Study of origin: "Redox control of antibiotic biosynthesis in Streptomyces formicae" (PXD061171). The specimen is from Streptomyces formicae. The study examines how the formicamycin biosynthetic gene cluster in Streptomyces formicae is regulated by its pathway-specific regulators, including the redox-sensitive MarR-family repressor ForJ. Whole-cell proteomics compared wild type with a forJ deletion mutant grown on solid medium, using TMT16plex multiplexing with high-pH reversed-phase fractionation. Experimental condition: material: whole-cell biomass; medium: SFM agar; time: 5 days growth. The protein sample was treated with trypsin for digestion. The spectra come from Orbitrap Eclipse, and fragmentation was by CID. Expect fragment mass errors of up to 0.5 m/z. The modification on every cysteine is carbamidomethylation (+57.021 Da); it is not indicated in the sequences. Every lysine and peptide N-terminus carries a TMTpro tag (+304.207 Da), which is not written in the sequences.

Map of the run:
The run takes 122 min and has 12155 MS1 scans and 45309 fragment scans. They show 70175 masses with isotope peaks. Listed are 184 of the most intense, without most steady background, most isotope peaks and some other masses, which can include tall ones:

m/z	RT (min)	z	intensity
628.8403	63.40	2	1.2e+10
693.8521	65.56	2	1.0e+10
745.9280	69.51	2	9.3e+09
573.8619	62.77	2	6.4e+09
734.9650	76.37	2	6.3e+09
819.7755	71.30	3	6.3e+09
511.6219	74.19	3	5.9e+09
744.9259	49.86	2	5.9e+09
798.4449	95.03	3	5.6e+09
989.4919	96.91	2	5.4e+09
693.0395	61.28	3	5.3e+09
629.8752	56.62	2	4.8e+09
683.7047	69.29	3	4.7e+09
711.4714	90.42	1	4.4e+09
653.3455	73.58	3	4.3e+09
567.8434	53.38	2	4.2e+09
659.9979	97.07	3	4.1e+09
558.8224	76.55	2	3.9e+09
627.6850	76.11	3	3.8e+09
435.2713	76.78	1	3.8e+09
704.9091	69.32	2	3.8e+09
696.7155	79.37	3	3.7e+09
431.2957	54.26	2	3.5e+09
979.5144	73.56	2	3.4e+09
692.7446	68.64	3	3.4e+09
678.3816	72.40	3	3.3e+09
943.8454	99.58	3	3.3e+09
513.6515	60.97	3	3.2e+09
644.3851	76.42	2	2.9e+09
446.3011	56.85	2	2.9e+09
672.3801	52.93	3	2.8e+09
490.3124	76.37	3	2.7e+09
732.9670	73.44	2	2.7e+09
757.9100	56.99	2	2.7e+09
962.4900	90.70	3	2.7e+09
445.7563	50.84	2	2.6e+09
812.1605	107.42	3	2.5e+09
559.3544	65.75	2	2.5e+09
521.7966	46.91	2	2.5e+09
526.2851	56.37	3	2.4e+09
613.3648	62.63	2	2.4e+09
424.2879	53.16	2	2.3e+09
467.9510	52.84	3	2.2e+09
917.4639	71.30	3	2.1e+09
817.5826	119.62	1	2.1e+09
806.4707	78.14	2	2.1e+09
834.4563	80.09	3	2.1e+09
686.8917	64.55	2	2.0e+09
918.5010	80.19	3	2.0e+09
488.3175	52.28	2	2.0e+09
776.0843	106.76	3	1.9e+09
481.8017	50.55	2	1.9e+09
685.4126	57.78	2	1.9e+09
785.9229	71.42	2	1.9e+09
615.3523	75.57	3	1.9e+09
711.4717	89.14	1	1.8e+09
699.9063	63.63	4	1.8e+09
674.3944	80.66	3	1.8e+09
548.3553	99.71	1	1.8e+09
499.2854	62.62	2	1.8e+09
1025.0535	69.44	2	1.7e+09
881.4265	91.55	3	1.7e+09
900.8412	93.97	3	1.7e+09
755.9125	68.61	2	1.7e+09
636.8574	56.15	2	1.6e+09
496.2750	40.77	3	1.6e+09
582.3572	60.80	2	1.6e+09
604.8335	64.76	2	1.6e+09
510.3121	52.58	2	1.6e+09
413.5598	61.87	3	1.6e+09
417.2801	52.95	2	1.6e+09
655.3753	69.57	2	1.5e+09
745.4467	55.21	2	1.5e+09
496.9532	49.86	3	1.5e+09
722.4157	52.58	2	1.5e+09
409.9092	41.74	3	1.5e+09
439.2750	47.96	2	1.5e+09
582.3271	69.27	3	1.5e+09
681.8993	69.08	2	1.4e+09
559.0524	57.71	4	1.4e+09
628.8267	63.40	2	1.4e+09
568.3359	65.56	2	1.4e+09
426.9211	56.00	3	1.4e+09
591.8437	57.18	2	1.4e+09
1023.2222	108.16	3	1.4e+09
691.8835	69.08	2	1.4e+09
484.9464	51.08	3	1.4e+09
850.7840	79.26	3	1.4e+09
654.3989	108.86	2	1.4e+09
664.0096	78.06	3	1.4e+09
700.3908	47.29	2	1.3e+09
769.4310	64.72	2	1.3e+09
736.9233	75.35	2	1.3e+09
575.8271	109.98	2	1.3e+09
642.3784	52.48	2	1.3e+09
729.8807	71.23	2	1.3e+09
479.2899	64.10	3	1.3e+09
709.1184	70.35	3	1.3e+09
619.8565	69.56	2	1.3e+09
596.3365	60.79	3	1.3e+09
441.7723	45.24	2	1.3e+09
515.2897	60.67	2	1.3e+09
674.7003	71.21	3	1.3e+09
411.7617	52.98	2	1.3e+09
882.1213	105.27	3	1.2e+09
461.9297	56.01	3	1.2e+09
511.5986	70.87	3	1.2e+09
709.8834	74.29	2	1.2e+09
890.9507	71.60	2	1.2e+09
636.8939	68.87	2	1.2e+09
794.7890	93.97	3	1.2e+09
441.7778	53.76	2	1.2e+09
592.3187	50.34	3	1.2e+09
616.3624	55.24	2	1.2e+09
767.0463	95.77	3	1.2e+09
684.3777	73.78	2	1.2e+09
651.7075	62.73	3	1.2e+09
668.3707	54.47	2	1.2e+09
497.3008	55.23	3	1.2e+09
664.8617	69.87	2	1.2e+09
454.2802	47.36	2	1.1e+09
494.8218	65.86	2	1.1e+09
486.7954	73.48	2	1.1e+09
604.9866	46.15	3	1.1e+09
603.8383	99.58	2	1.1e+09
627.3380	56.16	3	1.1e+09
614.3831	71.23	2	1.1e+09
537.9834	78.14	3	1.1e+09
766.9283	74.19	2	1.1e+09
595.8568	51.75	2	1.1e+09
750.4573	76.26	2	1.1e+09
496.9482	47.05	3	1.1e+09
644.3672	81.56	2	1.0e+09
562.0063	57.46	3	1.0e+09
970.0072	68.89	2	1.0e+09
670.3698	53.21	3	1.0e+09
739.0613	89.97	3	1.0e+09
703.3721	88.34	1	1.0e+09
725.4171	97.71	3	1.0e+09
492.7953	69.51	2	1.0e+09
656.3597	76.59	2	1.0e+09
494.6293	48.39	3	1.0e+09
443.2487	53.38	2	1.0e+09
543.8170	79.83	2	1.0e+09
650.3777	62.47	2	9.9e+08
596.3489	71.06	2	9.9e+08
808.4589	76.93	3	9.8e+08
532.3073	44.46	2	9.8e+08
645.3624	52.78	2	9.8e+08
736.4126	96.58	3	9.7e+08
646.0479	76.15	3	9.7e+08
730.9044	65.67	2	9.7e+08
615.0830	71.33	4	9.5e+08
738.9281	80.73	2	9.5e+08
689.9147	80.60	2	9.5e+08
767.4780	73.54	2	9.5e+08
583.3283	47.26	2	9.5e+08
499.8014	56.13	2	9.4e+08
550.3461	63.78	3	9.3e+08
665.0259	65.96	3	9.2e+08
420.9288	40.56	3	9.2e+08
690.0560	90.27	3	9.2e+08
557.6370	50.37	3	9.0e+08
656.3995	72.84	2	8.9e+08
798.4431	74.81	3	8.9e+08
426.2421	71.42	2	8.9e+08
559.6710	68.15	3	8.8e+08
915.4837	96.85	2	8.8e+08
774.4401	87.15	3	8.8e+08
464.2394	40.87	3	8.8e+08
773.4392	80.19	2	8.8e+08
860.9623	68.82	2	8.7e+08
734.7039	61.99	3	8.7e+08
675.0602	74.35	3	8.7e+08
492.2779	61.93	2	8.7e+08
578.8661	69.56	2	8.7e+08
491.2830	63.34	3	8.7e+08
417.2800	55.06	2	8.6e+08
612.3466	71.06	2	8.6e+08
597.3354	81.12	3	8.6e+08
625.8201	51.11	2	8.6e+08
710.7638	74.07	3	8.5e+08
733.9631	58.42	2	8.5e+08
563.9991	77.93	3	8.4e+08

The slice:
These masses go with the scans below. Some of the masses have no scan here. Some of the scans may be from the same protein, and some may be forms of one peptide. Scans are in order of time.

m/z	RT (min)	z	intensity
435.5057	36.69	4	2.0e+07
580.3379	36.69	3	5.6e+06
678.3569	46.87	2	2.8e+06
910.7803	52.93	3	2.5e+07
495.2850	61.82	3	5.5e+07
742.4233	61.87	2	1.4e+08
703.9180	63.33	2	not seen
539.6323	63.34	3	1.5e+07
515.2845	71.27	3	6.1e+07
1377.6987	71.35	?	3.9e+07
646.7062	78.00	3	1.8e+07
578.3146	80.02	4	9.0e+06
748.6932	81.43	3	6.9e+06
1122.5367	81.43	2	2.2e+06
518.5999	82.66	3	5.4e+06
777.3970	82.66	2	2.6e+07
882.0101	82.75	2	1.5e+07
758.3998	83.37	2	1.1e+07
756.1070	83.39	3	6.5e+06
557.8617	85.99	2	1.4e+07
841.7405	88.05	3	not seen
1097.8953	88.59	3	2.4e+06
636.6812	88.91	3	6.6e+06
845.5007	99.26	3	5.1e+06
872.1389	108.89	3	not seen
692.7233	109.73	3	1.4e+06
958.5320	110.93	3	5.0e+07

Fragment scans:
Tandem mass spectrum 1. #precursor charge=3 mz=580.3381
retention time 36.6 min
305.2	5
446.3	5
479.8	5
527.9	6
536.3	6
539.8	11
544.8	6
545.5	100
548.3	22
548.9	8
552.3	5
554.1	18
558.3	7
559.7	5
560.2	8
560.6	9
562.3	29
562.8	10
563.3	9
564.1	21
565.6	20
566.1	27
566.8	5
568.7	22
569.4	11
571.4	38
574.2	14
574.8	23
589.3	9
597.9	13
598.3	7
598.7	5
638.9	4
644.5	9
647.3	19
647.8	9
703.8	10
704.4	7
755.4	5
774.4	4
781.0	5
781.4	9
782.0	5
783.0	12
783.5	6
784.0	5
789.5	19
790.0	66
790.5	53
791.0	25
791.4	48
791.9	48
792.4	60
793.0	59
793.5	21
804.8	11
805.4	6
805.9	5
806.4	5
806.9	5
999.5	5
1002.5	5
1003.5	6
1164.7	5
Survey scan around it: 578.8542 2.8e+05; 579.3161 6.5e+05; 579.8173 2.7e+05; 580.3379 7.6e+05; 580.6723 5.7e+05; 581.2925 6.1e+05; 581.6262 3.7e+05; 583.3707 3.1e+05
Putative peptide: NRPGTQHVVITGR
Confidence: very strong
From: Cob(I)alamin adenosyltransferase (KY5_1770, A0A291Q5H5)
Fragment matches: {"y4": 446.3, "y5": 545.5, "y7": 781.4, "y11": 1164.7, "b6^2+": 479.8, "b7^2+": 548.3, "b8^2+": 597.9, "b9^2+": 647.3, "b10^2+": 703.8, "b12^2+": 783.0, "b2-17": 558.3, "b8-17^2+ or b8-18^2+": 589.3, "y6 or a3": 644.5}

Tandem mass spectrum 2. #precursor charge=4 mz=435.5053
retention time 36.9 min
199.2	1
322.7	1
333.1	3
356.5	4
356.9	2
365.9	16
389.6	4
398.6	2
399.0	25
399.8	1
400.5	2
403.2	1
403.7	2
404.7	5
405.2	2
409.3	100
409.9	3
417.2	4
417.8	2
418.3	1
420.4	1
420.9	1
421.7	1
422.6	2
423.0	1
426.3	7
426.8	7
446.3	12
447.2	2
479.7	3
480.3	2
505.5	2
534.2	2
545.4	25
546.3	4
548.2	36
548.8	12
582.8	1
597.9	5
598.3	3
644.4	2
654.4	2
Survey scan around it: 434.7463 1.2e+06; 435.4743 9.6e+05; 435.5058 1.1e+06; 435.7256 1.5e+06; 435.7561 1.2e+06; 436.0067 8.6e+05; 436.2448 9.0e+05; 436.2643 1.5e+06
Same neutral mass as scan 1, at another charge and at about the same time. Recurring here: that scan's b6^2+, b7^2+, b8^2+, y4 and y5.
Putative peptide: NRPGTQHVVITGR
Confidence: very strong
From: Cob(I)alamin adenosyltransferase (KY5_1770, A0A291Q5H5)
Fragment matches: {"y3": 333.1, "y4": 446.3, "y5": 545.4, "b6^2+": 479.7, "b7^2+": 548.2, "b8^2+": 597.9, "b8^3+": 399.0, "y4 isotope": 447.2, "y5 isotope": 546.3}

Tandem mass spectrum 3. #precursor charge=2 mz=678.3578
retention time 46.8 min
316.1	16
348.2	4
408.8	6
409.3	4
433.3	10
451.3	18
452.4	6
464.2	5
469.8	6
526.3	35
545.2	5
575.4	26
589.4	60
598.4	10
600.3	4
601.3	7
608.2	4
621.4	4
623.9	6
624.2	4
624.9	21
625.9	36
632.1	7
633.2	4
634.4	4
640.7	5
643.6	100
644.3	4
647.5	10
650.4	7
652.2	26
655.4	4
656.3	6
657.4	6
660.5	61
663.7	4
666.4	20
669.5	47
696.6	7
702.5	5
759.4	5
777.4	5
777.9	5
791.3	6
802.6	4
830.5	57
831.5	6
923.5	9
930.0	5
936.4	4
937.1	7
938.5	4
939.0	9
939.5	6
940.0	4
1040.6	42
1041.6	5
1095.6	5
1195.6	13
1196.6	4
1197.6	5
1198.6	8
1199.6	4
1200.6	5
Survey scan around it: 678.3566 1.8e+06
Putative peptide: GAPATGAPLHC
Confidence: very strong
From: Uncharacterized protein (KY5_2769c, A0A291Q8H1)
Fragment matches: {"y2": 316.1, "y4": 526.3, "y9": 923.5, "b2": 433.3, "b4": 601.3, "b5": 702.5, "b6": 759.4, "b7": 830.5, "b9": 1040.6, "b10^2+": 589.4, "precursor-18^2+": 669.5, "b7 isotope": 831.5, "b9 isotope": 1041.6}

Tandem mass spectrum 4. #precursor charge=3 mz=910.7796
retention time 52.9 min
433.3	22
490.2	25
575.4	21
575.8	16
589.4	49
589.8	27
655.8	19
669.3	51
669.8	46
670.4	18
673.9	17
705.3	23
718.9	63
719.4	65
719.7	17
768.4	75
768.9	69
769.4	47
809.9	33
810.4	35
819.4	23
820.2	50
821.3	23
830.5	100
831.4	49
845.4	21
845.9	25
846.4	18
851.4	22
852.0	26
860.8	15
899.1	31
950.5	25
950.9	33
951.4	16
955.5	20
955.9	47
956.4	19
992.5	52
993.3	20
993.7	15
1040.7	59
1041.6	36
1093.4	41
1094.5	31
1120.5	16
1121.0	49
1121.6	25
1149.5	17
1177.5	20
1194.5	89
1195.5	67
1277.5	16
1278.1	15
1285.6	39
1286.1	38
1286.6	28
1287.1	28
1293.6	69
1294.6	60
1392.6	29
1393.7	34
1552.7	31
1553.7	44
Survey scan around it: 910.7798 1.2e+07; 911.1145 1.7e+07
Putative peptide: GAPATGAPLHCVVTTGDNTDNNSR picked at isotope +1
Confidence: very strong
From: Uncharacterized protein (KY5_2769c, A0A291Q8H1)
Fragment matches: {"y4": 490.2, "y7": 820.2, "y9": 992.5, "y10": 1093.4, "y11": 1194.5, "y12": 1293.6, "y13": 1392.6, "y14": 1552.7, "y15^2+": 845.4, "y17^2+": 950.9, "y22^2+": 1149.5, "b2": 433.3, "b7": 830.5, "b9": 1040.7, "b10^2+": 589.4, "b11^2+": 669.3, "b12^2+": 719.4, "b13^2+": 768.4, "b14^2+": 819.4, "b17^2+": 955.9, "b20^2+": 1121.0, "b23^2+": 1278.1, "y7 isotope": 821.3, "b7 isotope": 831.4, "y9 isotope": 993.3, "b9 isotope": 1041.6, "y10 isotope": 1094.5, "y11 isotope": 1195.5, "y12 isotope": 1294.6}

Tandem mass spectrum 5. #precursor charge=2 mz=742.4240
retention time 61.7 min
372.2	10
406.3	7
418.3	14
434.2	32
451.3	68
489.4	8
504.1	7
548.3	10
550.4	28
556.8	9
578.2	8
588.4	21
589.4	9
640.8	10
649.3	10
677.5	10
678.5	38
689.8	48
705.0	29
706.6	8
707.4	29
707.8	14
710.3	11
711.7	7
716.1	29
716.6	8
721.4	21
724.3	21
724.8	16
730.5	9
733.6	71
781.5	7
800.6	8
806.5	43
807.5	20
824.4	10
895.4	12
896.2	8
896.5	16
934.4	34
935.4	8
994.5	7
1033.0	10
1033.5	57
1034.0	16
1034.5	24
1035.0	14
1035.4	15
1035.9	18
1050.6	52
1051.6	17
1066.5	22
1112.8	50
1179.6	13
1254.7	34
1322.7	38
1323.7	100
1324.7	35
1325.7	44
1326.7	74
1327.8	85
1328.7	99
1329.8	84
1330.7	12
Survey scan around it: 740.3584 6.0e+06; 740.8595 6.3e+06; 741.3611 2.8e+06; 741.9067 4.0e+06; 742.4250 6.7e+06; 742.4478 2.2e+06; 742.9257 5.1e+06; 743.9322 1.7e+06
Putative peptide: EGWEQVK
Confidence: very strong
From: Cob(I)alamin adenosyltransferase (KY5_1770, A0A291Q5H5)
Fragment matches: {"y1": 451.3, "y2": 550.4, "y3": 678.5, "y4": 807.5, "y6": 1050.6, "b1": 434.2, "b4": 806.5, "b5": 934.4, "b6": 1033.5, "a1": 406.3, "a3": 649.3, "precursor-18^2+": 733.6, "b5 isotope": 935.4, "y6 isotope": 1051.6}

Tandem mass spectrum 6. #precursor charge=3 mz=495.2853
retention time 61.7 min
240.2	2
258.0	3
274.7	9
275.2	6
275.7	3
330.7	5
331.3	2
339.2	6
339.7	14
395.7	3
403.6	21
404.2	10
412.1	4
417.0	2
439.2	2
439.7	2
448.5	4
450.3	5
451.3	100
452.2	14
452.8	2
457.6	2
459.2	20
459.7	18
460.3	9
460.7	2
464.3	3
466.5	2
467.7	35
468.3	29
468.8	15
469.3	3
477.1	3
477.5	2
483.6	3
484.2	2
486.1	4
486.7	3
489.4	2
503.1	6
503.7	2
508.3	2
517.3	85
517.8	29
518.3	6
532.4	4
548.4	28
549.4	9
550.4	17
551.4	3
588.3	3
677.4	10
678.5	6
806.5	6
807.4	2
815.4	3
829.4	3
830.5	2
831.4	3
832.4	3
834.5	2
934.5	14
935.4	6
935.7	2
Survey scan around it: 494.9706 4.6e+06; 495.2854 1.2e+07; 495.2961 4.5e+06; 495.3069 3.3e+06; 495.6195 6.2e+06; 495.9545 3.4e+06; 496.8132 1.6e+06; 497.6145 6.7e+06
The same neutral mass as scan 5, in a different charge state and at about the same time. The peaks in common include scan 5's b4, b5, y1 and y2.
Putative peptide: EGWEQVK
Confidence: very strong
From: Cob(I)alamin adenosyltransferase (KY5_1770, A0A291Q5H5)
Fragment matches: {"y1": 451.3, "y2": 550.4, "b3": 677.4, "b4": 806.5, "b4^2+": 403.6, "b5": 934.5, "b5^2+": 467.7, "b6^2+": 517.3, "y2-18": 532.4, "b5-18^2+ or b5-17^2+": 459.2, "y1 isotope": 452.2, "y2 isotope": 551.4, "b5 isotope": 935.4}

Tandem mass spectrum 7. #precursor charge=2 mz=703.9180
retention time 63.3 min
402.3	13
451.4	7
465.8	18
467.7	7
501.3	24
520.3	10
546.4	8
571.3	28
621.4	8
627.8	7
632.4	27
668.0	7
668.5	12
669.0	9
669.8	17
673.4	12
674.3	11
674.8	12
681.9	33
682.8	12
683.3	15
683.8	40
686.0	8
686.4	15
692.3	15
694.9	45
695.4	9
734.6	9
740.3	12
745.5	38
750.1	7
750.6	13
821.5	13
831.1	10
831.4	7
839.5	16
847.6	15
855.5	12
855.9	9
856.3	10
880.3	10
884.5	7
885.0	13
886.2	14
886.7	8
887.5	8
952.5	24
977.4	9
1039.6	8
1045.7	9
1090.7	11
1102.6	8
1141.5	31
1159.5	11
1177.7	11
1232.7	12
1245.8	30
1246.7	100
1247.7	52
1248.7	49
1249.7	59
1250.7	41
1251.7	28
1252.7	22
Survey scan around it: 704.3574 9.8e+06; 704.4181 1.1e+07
Putative peptide: GGTTLLTAAAAR
Confidence: strong
From: Uncharacterized protein (KY5_2769c, A0A291Q8H1)
Fragment matches: {"y7": 673.4, "y11": 1045.7, "b3": 520.3, "b4": 621.4, "b5": 734.6, "b6": 847.6, "b9": 1090.7, "b11": 1232.7, "precursor-18^2+": 694.9}

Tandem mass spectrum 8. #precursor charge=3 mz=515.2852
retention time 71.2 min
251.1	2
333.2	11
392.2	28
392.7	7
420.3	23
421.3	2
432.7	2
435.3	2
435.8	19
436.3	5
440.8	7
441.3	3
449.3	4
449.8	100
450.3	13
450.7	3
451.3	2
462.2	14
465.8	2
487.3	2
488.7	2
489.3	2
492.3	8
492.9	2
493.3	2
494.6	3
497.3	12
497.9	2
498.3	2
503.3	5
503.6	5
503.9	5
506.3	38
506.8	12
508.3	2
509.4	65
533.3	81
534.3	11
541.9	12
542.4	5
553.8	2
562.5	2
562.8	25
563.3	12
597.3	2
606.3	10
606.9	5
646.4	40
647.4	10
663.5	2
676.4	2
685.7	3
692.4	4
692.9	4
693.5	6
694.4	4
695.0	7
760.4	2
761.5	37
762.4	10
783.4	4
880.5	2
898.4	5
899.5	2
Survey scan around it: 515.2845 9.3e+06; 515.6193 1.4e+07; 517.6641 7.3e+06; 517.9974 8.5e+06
Putative peptide: DILDHLAETGR
Confidence: very strong
From: Abortive infection protein (KY5_4181c, A0A291QBW2)
Fragment matches: {"y3": 333.2, "y4": 462.2, "y5": 533.3, "y7": 783.4, "y10^2+": 562.8, "b1": 420.3, "b4": 761.5, "b7^2+": 541.9, "b8^2+": 606.3, "a1 or y7^2+": 392.2, "y8^2+ or b5^2+": 449.8, "b6-18^2+ or y9-18^2+": 497.3, "y9^2+ or b6^2+": 506.3, "y6 or b3": 646.4, "precursor-18^3+": 509.4, "b1 isotope": 421.3, "y5 isotope": 534.3, "b4 isotope": 762.4}

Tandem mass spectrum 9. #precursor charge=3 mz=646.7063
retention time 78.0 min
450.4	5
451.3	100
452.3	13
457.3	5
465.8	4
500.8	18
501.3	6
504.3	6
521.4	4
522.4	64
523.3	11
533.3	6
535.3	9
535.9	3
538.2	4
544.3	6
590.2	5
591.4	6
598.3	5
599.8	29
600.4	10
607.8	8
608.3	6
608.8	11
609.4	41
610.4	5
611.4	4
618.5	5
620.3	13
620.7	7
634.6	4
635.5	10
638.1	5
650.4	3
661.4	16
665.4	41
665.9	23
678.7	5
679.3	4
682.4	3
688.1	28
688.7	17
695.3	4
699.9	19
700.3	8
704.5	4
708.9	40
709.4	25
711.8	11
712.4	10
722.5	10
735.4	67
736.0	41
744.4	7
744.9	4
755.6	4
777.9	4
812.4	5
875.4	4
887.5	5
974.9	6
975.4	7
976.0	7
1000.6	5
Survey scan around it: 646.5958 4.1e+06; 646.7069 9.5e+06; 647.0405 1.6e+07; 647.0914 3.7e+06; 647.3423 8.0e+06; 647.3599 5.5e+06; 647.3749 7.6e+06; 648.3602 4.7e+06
Putative peptide: AADVPELSELSAK
Confidence: very strong
From: N-acetylglutamate synthase (KY5_4485, A0A291QDG5)
Fragment matches: {"y1": 451.3, "y2": 522.4, "y3": 609.4, "y4": 722.5, "b4": 661.4, "b6": 887.5, "b7": 1000.6, "b7^2+": 500.8, "b9^2+": 608.8, "b10^2+": 665.4, "b11^2+": 708.9, "y4-18": 704.5, "b8-18^2+": 535.3, "b9-18^2+": 599.8, "b11-18^2+": 699.9, "b12-18^2+": 735.4, "y1 isotope": 452.3, "y2 isotope": 523.3, "y3 isotope": 610.4}

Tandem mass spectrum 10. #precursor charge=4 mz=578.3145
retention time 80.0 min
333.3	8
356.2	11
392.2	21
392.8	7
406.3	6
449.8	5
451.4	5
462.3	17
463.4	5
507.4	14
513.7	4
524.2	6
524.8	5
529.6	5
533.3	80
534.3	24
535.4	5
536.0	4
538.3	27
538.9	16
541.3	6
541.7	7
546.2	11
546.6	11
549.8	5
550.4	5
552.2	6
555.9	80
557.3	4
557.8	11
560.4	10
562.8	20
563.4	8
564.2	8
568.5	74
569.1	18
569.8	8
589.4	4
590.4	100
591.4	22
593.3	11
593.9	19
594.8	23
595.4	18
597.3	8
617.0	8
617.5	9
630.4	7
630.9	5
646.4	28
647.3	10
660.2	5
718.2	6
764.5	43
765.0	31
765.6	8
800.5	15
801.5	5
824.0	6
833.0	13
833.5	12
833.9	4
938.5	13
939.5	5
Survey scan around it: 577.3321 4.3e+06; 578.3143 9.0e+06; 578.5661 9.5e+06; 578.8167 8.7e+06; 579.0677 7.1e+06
Compared with scan 8, the neutral mass is about 766.40 Da heavier. Shared peaks include scan 8's y3, y4, y5 and y10^2+.
Putative peptide: LGDVPERDILDHLAETGR
Confidence: very strong
From: Abortive infection protein (KY5_4181c, A0A291QBW2)
Fragment matches: {"y3": 333.3, "y4": 462.3, "y5": 533.3, "y6": 646.4, "y7^2+": 392.2, "y10^2+": 562.8, "b3": 590.4, "b11^2+": 764.5, "b12^2+": 833.0, "b12^3+": 555.9, "y4 isotope": 463.4, "y5 isotope": 534.3, "b3 isotope": 591.4, "y6 isotope": 647.3}

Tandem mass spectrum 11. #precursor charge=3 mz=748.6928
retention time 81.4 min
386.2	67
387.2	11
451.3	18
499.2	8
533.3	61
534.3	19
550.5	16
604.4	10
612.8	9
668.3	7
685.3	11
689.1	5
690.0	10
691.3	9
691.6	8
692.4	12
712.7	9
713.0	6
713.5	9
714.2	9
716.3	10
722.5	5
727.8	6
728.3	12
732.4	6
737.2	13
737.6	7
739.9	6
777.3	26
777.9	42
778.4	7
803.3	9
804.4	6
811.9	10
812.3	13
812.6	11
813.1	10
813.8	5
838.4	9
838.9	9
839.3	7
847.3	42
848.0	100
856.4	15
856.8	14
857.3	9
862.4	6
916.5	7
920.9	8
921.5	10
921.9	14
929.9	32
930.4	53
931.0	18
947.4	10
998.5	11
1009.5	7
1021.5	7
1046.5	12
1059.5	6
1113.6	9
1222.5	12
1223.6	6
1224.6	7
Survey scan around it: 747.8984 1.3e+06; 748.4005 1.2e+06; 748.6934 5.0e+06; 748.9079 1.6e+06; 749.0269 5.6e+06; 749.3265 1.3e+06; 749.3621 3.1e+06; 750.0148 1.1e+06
Putative peptide: N[Deamidated]GAWGAFDVDNTSAFPNR
Confidence: strong
From: Squalene--hopene cyclase (KY5_7137, A0A291QL30)
Fragment matches: {"y3": 386.2, "y4": 533.3, "y5": 604.4, "y6": 691.3, "y9": 1021.5, "b6": 862.4, "b7": 1009.5, "b12^2+": 777.3, "b14^2+": 856.4, "b15^2+": 929.9, "b4-18": 716.3, "b13-18^2+": 811.9, "b14-18^2+": 847.3, "b15-18^2+": 920.9, "y3 isotope": 387.2, "y4 isotope": 534.3}

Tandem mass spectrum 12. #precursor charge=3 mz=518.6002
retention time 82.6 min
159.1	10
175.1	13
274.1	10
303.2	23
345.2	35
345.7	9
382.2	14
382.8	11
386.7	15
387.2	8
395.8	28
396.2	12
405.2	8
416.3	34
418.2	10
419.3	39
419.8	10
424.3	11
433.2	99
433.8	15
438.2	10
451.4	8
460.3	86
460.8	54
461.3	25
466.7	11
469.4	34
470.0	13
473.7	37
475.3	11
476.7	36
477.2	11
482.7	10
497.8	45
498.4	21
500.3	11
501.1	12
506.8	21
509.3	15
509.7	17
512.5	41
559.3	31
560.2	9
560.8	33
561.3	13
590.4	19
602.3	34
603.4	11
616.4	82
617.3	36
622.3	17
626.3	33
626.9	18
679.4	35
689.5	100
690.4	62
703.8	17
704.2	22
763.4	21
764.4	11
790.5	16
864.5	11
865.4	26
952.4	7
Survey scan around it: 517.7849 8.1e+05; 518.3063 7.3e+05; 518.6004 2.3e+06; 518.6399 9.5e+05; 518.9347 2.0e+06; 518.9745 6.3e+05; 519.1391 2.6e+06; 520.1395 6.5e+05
Putative peptide: MGEGWSWIQR
Confidence: very strong
From: Cob(I)alamin adenosyltransferase (KY5_1770, A0A291Q5H5)
Fragment matches: {"y1": 175.1, "y2": 303.2, "y3": 416.3, "y4": 602.3, "y5": 689.5, "y5^2+": 345.2, "y6^2+": 438.2, "y7^2+": 466.7, "b3": 622.3, "b4": 679.4, "b5": 865.4, "b5^2+": 433.2, "b6": 952.4, "b6^2+": 476.7, "b8^2+": 626.3, "b5-18^2+": 424.3, "b7-18^2+": 560.8, "precursor-18^3+": 512.5, "immonium W": 159.1, "y4 isotope": 603.4}

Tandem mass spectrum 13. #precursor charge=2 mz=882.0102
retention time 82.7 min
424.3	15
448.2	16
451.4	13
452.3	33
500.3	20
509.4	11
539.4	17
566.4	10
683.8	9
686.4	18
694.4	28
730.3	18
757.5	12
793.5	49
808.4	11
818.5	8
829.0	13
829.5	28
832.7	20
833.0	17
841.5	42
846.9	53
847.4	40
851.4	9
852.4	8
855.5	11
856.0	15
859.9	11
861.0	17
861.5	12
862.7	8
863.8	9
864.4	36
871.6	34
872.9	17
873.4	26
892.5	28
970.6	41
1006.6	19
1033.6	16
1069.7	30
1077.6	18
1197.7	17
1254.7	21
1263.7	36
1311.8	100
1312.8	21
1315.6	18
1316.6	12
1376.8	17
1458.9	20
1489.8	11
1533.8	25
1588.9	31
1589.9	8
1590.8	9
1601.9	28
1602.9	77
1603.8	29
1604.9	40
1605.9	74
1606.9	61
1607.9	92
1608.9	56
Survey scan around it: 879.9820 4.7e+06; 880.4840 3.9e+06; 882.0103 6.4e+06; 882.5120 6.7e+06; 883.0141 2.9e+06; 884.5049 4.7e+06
Putative peptide: FGGQVVNAGEILVR
Confidence: very strong
From: Large ribosomal subunit protein bL27 (rpmA, A0A291Q7G5)
Fragment matches: {"y4": 500.3, "y6": 686.4, "y7": 757.5, "y8": 871.6, "y9": 970.6, "y10": 1069.7, "y11": 1197.7, "y12": 1254.7, "y13": 1311.8, "b1": 452.3, "b2": 509.4, "b3": 566.4, "b4": 694.4, "b5": 793.5, "b6": 892.5, "b7": 1006.6, "b8": 1077.6, "b10": 1263.7, "b11": 1376.8, "b12": 1489.8, "b13": 1588.9, "a1": 424.3, "precursor-18^2+": 872.9, "y13 isotope": 1312.8, "b13 isotope": 1589.9}

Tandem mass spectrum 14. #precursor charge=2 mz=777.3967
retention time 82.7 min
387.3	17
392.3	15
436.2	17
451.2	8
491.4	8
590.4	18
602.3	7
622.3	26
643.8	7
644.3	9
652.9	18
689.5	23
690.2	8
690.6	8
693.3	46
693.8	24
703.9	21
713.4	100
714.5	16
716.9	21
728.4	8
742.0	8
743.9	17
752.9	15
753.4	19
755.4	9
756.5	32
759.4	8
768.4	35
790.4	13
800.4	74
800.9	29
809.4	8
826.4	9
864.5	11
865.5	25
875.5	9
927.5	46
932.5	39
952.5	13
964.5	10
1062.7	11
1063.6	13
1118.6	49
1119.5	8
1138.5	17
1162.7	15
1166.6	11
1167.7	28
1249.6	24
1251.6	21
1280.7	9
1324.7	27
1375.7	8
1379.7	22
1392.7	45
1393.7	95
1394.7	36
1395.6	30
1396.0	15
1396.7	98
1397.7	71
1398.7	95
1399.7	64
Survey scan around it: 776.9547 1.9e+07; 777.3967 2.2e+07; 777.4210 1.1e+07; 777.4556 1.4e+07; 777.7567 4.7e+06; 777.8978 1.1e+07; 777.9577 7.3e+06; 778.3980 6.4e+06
Same neutral mass as scan 12, at another charge and at about the same time. Shared peaks include that scan's b3, b5, b6, y4 and y5.
Putative peptide: MGEGWSWIQR
Confidence: strong
From: Cob(I)alamin adenosyltransferase (KY5_1770, A0A291Q5H5)
Fragment matches: {"y4": 602.3, "y5": 689.5, "y6": 875.5, "y7": 932.5, "y9": 1118.6, "b1": 436.2, "b3": 622.3, "b5": 865.5, "b6": 952.5, "b7": 1138.5, "b8": 1251.6, "b9": 1379.7, "precursor-18^2+": 768.4, "y9 isotope": 1119.5}

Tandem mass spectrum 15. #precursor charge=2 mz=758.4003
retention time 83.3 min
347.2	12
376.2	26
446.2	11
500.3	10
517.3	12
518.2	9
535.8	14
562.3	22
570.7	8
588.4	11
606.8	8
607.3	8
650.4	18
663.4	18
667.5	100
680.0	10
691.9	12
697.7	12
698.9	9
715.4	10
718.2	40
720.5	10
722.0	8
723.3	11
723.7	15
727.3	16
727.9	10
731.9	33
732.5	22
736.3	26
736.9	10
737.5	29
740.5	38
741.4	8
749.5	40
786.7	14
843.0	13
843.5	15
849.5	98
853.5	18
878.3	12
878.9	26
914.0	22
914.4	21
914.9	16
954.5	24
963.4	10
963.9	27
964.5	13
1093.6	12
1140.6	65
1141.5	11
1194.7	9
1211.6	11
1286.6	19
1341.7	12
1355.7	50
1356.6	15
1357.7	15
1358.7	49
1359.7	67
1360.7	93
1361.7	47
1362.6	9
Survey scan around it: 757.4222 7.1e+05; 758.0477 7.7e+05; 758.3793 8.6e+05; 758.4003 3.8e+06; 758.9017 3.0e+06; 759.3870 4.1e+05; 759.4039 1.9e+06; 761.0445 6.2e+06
Putative peptide: AWTGEPFTFR
Confidence: very strong
From: Luciferase-like domain-containing protein (KY5_5762c, A0A291QG57)
Fragment matches: {"y5": 667.5, "y7": 853.5, "y8": 954.5, "y9": 1140.6, "b1": 376.2, "b2": 562.3, "b3": 663.4, "b4": 720.5, "b5": 849.5, "b7": 1093.6, "b8": 1194.7, "b9": 1341.7, "y5-17": 650.4, "precursor-18^2+": 749.5, "y9 isotope": 1141.5}

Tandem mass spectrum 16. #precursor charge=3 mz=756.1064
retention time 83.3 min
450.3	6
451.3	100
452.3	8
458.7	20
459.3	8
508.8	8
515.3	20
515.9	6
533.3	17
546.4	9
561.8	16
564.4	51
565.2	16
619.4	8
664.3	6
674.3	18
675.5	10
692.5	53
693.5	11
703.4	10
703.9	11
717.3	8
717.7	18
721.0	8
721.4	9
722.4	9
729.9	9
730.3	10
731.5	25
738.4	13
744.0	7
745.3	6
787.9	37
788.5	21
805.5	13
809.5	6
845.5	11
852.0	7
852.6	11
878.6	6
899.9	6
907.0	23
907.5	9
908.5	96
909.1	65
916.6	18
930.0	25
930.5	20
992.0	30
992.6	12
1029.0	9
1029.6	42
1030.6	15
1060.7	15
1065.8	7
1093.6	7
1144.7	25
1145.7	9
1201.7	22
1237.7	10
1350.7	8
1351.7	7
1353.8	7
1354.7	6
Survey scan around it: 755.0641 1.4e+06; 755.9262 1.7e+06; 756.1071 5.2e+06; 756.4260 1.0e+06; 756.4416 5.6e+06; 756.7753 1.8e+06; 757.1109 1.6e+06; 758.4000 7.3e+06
Putative peptide: ANNLQAIDGPYLQIK
Confidence: very strong
From: L-malyl-CoA/beta-methylmalyl-CoA lyase, actinobacterial type (KY5_6785c, A0A291QK24)
Fragment matches: {"y1": 451.3, "y2": 564.4, "y3": 692.5, "y4": 805.5, "y6": 1065.8, "y7^2+": 561.8, "y8": 1237.7, "y8^2+": 619.4, "y9": 1350.7, "b5": 845.5, "b6": 916.6, "b7": 1029.6, "b7^2+": 515.3, "b8": 1144.7, "b9": 1201.7, "b11^2+": 731.5, "b12^2+": 787.9, "b13^2+": 852.0, "b14^2+": 908.5, "y1 isotope": 452.3, "y2 isotope": 565.2, "y3 isotope": 693.5, "b7 isotope": 1030.6, "b8 isotope": 1145.7, "y9 isotope": 1351.7}

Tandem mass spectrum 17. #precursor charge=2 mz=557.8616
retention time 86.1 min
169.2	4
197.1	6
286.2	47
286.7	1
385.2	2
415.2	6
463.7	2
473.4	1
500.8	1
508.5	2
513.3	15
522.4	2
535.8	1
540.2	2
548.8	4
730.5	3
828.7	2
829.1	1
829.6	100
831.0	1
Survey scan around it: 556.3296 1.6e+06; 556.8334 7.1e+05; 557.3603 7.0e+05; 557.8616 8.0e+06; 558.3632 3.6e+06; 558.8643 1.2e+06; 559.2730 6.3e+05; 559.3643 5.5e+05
Putative peptide: VVNIVPVA
Confidence: strong
From: Large ribosomal subunit protein bL27 (rpmA, A0A291Q7G5)
Fragment matches: {"y3": 286.2, "b4": 730.5, "b5": 829.6, "b7^2+": 513.3, "precursor-18^2+": 548.8}

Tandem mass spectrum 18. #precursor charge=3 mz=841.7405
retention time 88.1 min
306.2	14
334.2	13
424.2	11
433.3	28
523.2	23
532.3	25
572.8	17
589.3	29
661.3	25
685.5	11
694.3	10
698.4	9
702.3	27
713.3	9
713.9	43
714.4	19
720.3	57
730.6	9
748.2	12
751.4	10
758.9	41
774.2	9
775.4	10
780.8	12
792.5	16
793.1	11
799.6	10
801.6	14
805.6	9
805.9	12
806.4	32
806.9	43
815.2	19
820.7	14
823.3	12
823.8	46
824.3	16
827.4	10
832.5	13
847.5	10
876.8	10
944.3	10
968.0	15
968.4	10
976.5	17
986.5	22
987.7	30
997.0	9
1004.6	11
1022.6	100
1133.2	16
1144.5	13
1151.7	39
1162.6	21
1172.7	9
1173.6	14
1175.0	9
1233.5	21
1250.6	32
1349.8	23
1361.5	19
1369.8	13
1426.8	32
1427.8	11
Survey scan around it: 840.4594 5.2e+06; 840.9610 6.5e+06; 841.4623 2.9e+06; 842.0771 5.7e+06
Putative peptide: AVSWVESVQNDDGGWGEDLR
Confidence: very strong
From: Squalene--hopene cyclase (KY5_7137, A0A291QL30)
Fragment matches: {"y4": 532.3, "y5": 589.3, "y6": 775.4, "y7": 832.5, "y9": 1004.6, "y11": 1233.5, "y12": 1361.5, "y14^2+": 774.2, "b5": 847.5, "b6": 976.5, "b8": 1162.6, "b15^2+": 968.0, "b19^2+": 1175.0, "b11-18^2+": 751.4, "b16-18^2+": 987.7}

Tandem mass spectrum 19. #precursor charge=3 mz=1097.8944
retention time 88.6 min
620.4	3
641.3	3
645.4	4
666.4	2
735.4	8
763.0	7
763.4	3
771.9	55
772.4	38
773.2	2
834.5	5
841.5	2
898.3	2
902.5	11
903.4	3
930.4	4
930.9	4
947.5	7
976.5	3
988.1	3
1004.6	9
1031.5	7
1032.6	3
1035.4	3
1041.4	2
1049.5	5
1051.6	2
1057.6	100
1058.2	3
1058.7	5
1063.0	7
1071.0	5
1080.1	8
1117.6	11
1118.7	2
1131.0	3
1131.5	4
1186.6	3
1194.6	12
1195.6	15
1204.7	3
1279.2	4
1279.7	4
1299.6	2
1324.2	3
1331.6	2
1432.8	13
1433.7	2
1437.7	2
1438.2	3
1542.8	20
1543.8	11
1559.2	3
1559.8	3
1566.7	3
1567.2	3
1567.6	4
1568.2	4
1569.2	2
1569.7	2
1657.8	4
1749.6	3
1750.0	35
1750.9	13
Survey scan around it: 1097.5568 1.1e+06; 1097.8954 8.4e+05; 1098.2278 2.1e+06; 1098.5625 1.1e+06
Putative peptide: ISDDVLGISLDTTDPGGHYEGSLGTAQLR
Confidence: very strong
From: Uncharacterized protein (KY5_2769c, A0A291Q8H1)
Fragment matches: {"y6": 645.4, "y9": 902.5, "y10": 1031.5, "y11": 1194.6, "y12": 1331.6, "y12^2+": 666.4, "y15": 1542.8, "y15^2+": 771.9, "y16": 1657.8, "y18^2+": 930.4, "y19^2+": 988.1, "y25^2+": 1279.2, "y28^2+": 1437.7, "b3": 620.4, "b4": 735.4, "b5": 834.5, "b6": 947.5, "b7": 1004.6, "b8": 1117.6, "b9": 1204.7, "b11": 1432.8, "b14": 1750.0, "b18^2+": 1049.5, "b19^2+": 1131.0, "b20^2+": 1195.6, "b23^2+": 1324.2, "b28^2+": 1559.2, "y9 isotope": 903.4, "y10 isotope": 1032.6, "b8 isotope": 1118.7, "b11 isotope": 1433.7, "y15 isotope": 1543.8, "b14 isotope": 1750.9}

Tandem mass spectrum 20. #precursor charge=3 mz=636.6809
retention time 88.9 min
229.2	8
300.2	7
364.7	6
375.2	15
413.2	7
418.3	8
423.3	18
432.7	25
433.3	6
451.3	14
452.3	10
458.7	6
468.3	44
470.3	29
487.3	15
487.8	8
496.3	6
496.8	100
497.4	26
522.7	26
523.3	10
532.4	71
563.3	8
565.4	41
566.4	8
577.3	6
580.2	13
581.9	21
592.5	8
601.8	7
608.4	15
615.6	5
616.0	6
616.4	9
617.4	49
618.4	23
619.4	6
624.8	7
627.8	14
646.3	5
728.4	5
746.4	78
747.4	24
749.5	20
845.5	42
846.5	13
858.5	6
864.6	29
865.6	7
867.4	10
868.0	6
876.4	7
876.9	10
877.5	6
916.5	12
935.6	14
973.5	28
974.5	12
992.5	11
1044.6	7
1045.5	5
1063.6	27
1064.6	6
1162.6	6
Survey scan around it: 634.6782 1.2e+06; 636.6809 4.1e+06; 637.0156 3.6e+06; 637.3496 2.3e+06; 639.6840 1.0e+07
Putative peptide: LFALDAGAVEFGTHR
Confidence: very strong
From: Large ribosomal subunit protein bL27 (rpmA, A0A291Q7G5)
Fragment matches: {"y3": 413.2, "y4": 470.3, "y5": 617.4, "y6": 746.4, "y7": 845.5, "y7^2+": 423.3, "y8": 916.5, "y8^2+": 458.7, "y9": 973.5, "y9^2+": 487.3, "y10": 1044.6, "y10^2+": 522.7, "y11^2+": 580.2, "b1": 418.3, "b2": 565.4, "b4": 749.5, "b4^2+": 375.2, "b5": 864.6, "b5^2+": 432.7, "b6": 935.6, "b6^2+": 468.3, "b7": 992.5, "b7^2+": 496.8, "b8": 1063.6, "b8^2+": 532.4, "b9": 1162.6, "b9^2+": 581.9, "b14^2+": 867.4, "y6-18": 728.4, "y12-18^2+": 627.8, "b14-18^2+": 858.5, "a3": 608.4, "b2 isotope": 566.4, "y6 isotope": 747.4, "y7 isotope": 846.5, "b5 isotope": 865.6, "y9 isotope": 974.5, "y10 isotope": 1045.5, "b8 isotope": 1064.6}

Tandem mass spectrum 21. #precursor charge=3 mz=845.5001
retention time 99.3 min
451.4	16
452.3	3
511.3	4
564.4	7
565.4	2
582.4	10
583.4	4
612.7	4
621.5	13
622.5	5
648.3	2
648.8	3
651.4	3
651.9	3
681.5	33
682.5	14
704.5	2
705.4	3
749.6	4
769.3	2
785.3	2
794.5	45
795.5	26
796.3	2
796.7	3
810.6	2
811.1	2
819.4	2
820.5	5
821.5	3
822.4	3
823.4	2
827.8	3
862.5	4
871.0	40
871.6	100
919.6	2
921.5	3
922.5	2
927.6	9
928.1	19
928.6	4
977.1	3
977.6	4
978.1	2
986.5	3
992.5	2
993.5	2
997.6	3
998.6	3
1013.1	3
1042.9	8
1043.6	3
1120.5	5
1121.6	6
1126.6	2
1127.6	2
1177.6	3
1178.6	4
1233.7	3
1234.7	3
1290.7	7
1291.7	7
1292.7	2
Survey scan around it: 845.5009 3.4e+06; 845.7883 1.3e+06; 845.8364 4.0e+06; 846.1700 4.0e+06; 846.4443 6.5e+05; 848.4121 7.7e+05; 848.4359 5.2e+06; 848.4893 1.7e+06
Putative peptide: no peptide assigned

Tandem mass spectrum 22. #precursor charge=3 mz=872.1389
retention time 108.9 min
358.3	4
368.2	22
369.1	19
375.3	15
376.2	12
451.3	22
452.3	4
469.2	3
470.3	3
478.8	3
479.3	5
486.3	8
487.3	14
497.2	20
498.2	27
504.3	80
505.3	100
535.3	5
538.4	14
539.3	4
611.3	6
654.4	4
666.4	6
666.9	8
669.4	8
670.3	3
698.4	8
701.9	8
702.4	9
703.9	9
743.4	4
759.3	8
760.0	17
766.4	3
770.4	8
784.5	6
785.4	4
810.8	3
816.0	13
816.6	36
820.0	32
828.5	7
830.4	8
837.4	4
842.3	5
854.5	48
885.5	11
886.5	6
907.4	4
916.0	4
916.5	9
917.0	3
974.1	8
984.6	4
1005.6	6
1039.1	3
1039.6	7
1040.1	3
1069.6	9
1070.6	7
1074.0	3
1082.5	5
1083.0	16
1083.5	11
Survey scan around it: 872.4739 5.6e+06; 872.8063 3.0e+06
Putative peptide: NAPQQLIDFADLVTDMSK
Confidence: strong
From: Cob(I)alamin adenosyltransferase (KY5_1770, A0A291Q5H5)
Fragment matches: {"y1": 451.3, "y2": 538.4, "y3": 669.4, "y4": 784.5, "y5": 885.5, "y6": 984.6, "b7": 1069.6, "b9^2+": 666.4, "b10^2+": 701.9, "b12^2+": 816.0, "b14^2+": 916.5, "b16^2+": 1039.1, "b17^2+": 1083.0, "y4-18": 766.4, "b4-17": 698.4, "y1 isotope": 452.3, "y2 isotope": 539.3, "y3 isotope": 670.3, "y4 isotope": 785.4, "b7 isotope": 1070.6}

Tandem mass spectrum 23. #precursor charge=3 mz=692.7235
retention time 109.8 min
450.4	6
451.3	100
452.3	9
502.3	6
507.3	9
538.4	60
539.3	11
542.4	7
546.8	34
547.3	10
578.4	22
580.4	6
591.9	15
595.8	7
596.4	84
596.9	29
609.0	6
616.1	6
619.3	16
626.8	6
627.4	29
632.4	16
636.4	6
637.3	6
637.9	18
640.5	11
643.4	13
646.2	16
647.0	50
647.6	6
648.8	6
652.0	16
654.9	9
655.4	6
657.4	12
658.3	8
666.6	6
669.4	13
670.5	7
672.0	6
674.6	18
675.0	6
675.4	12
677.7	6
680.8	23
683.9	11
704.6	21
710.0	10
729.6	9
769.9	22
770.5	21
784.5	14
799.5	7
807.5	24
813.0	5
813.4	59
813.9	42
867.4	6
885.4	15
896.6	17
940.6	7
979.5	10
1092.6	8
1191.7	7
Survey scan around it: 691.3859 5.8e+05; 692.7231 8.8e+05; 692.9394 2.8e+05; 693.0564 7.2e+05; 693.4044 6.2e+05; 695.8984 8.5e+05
Compared with scan 22, this peptide measures about 538.25 Da lighter. Shared peaks include scan 22's y1, y2, y3, y4 and y5. Moved by the same mass, divided by the ion's charge: scan 22's b12^2+ to 546.8 (b7^2+ here), b14^2+ to 647.0 (b9^2+ here), b16^2+ to 769.9 (b11^2+ here).
Putative peptide: LIDFADLVTDMSK
Confidence: very strong
From: Cob(I)alamin adenosyltransferase (KY5_1770, A0A291Q5H5)
Fragment matches: {"y1": 451.3, "y2": 538.4, "y3": 669.4, "y4": 784.5, "y5": 885.4, "b6": 979.5, "b7": 1092.6, "b7^2+": 546.8, "b8": 1191.7, "b8^2+": 596.4, "b9^2+": 647.0, "b10^2+": 704.6, "b11^2+": 769.9, "b12^2+": 813.4, "y5-18": 867.4, "b9-18^2+": 637.9, "y1 isotope": 452.3, "y2 isotope": 539.3, "y3 isotope": 670.5}

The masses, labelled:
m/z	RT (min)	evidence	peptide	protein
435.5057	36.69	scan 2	NRPGTQHVVITGR	Cob(I)alamin adenosyltransferase (A0A291Q5H5)
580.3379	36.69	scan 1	NRPGTQHVVITGR	Cob(I)alamin adenosyltransferase (A0A291Q5H5)
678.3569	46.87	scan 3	GAPATGAPLHC	Uncharacterized protein (A0A291Q8H1)
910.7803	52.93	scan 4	GAPATGAPLHCVVTTGDNTDNNSR picked at isotope +1	Uncharacterized protein (A0A291Q8H1)
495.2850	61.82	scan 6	EGWEQVK	Cob(I)alamin adenosyltransferase (A0A291Q5H5)
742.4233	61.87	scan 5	EGWEQVK	Cob(I)alamin adenosyltransferase (A0A291Q5H5)
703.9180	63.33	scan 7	GGTTLLTAAAAR	Uncharacterized protein (A0A291Q8H1)
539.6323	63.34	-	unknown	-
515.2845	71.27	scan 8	DILDHLAETGR	Abortive infection protein (A0A291QBW2)
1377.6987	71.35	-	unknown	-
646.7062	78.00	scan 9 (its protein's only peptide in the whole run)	AADVPELSELSAK	N-acetylglutamate synthase (A0A291QDG5) (rests on one peptide)
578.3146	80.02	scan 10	LGDVPERDILDHLAETGR	Abortive infection protein (A0A291QBW2)
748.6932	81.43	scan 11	N[Deamidated]GAWGAFDVDNTSAFPNR	Squalene--hopene cyclase (A0A291QL30)
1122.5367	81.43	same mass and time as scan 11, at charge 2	N[Deamidated]GAWGAFDVDNTSAFPNR	Squalene--hopene cyclase (A0A291QL30)
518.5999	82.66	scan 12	MGEGWSWIQR	Cob(I)alamin adenosyltransferase (A0A291Q5H5)
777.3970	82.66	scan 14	MGEGWSWIQR	Cob(I)alamin adenosyltransferase (A0A291Q5H5)
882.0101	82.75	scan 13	FGGQVVNAGEILVR	rpmA
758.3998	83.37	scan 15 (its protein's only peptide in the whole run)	AWTGEPFTFR	Luciferase-like domain-containing protein (A0A291QG57) (rests on one peptide)
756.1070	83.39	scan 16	ANNLQAIDGPYLQIK	L-malyl-CoA/beta-methylmalyl-CoA lyase, actinobacterial type (A0A291QK24)
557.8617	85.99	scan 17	VVNIVPVA	rpmA
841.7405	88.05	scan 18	AVSWVESVQNDDGGWGEDLR	Squalene--hopene cyclase (A0A291QL30)
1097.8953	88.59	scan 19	ISDDVLGISLDTTDPGGHYEGSLGTAQLR	Uncharacterized protein (A0A291Q8H1)
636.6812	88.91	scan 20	LFALDAGAVEFGTHR	rpmA
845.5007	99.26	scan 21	unknown	-
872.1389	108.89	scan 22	NAPQQLIDFADLVTDMSK	Cob(I)alamin adenosyltransferase (A0A291Q5H5)
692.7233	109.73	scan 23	LIDFADLVTDMSK	Cob(I)alamin adenosyltransferase (A0A291Q5H5)
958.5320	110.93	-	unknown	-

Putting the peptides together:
- Scans 1, 2, 5, 6, 12, 14, 22 and 23: 5 peptides of Cob(I)alamin adenosyltransferase (KY5_1770, A0A291Q5H5). These scans cover residues 89-98, 113-119 and 155-185 of its 202 residues.
- Scans 3, 4, 7 and 19: 4 peptides of Uncharacterized protein (KY5_2769c, A0A291Q8H1). These scans cover residues 91-102, 192-215 and 411-439 of its 609 residues.
- Scans 8 and 10: 2 peptides of Abortive infection protein (KY5_4181c, A0A291QBW2). These scans cover residues 133-150 of its 398 residues.
- Scans 11 and 18: 2 peptides of Squalene--hopene cyclase (KY5_7137, A0A291QL30). These scans cover residues 441-458 and 545-564 of its 664 residues.
- Scans 13, 17 and 20: 3 peptides of Large ribosomal subunit protein bL27 (rpmA, A0A291Q7G5). These scans cover residues 26-39, 59-73 and 77-84 of its 85 residues.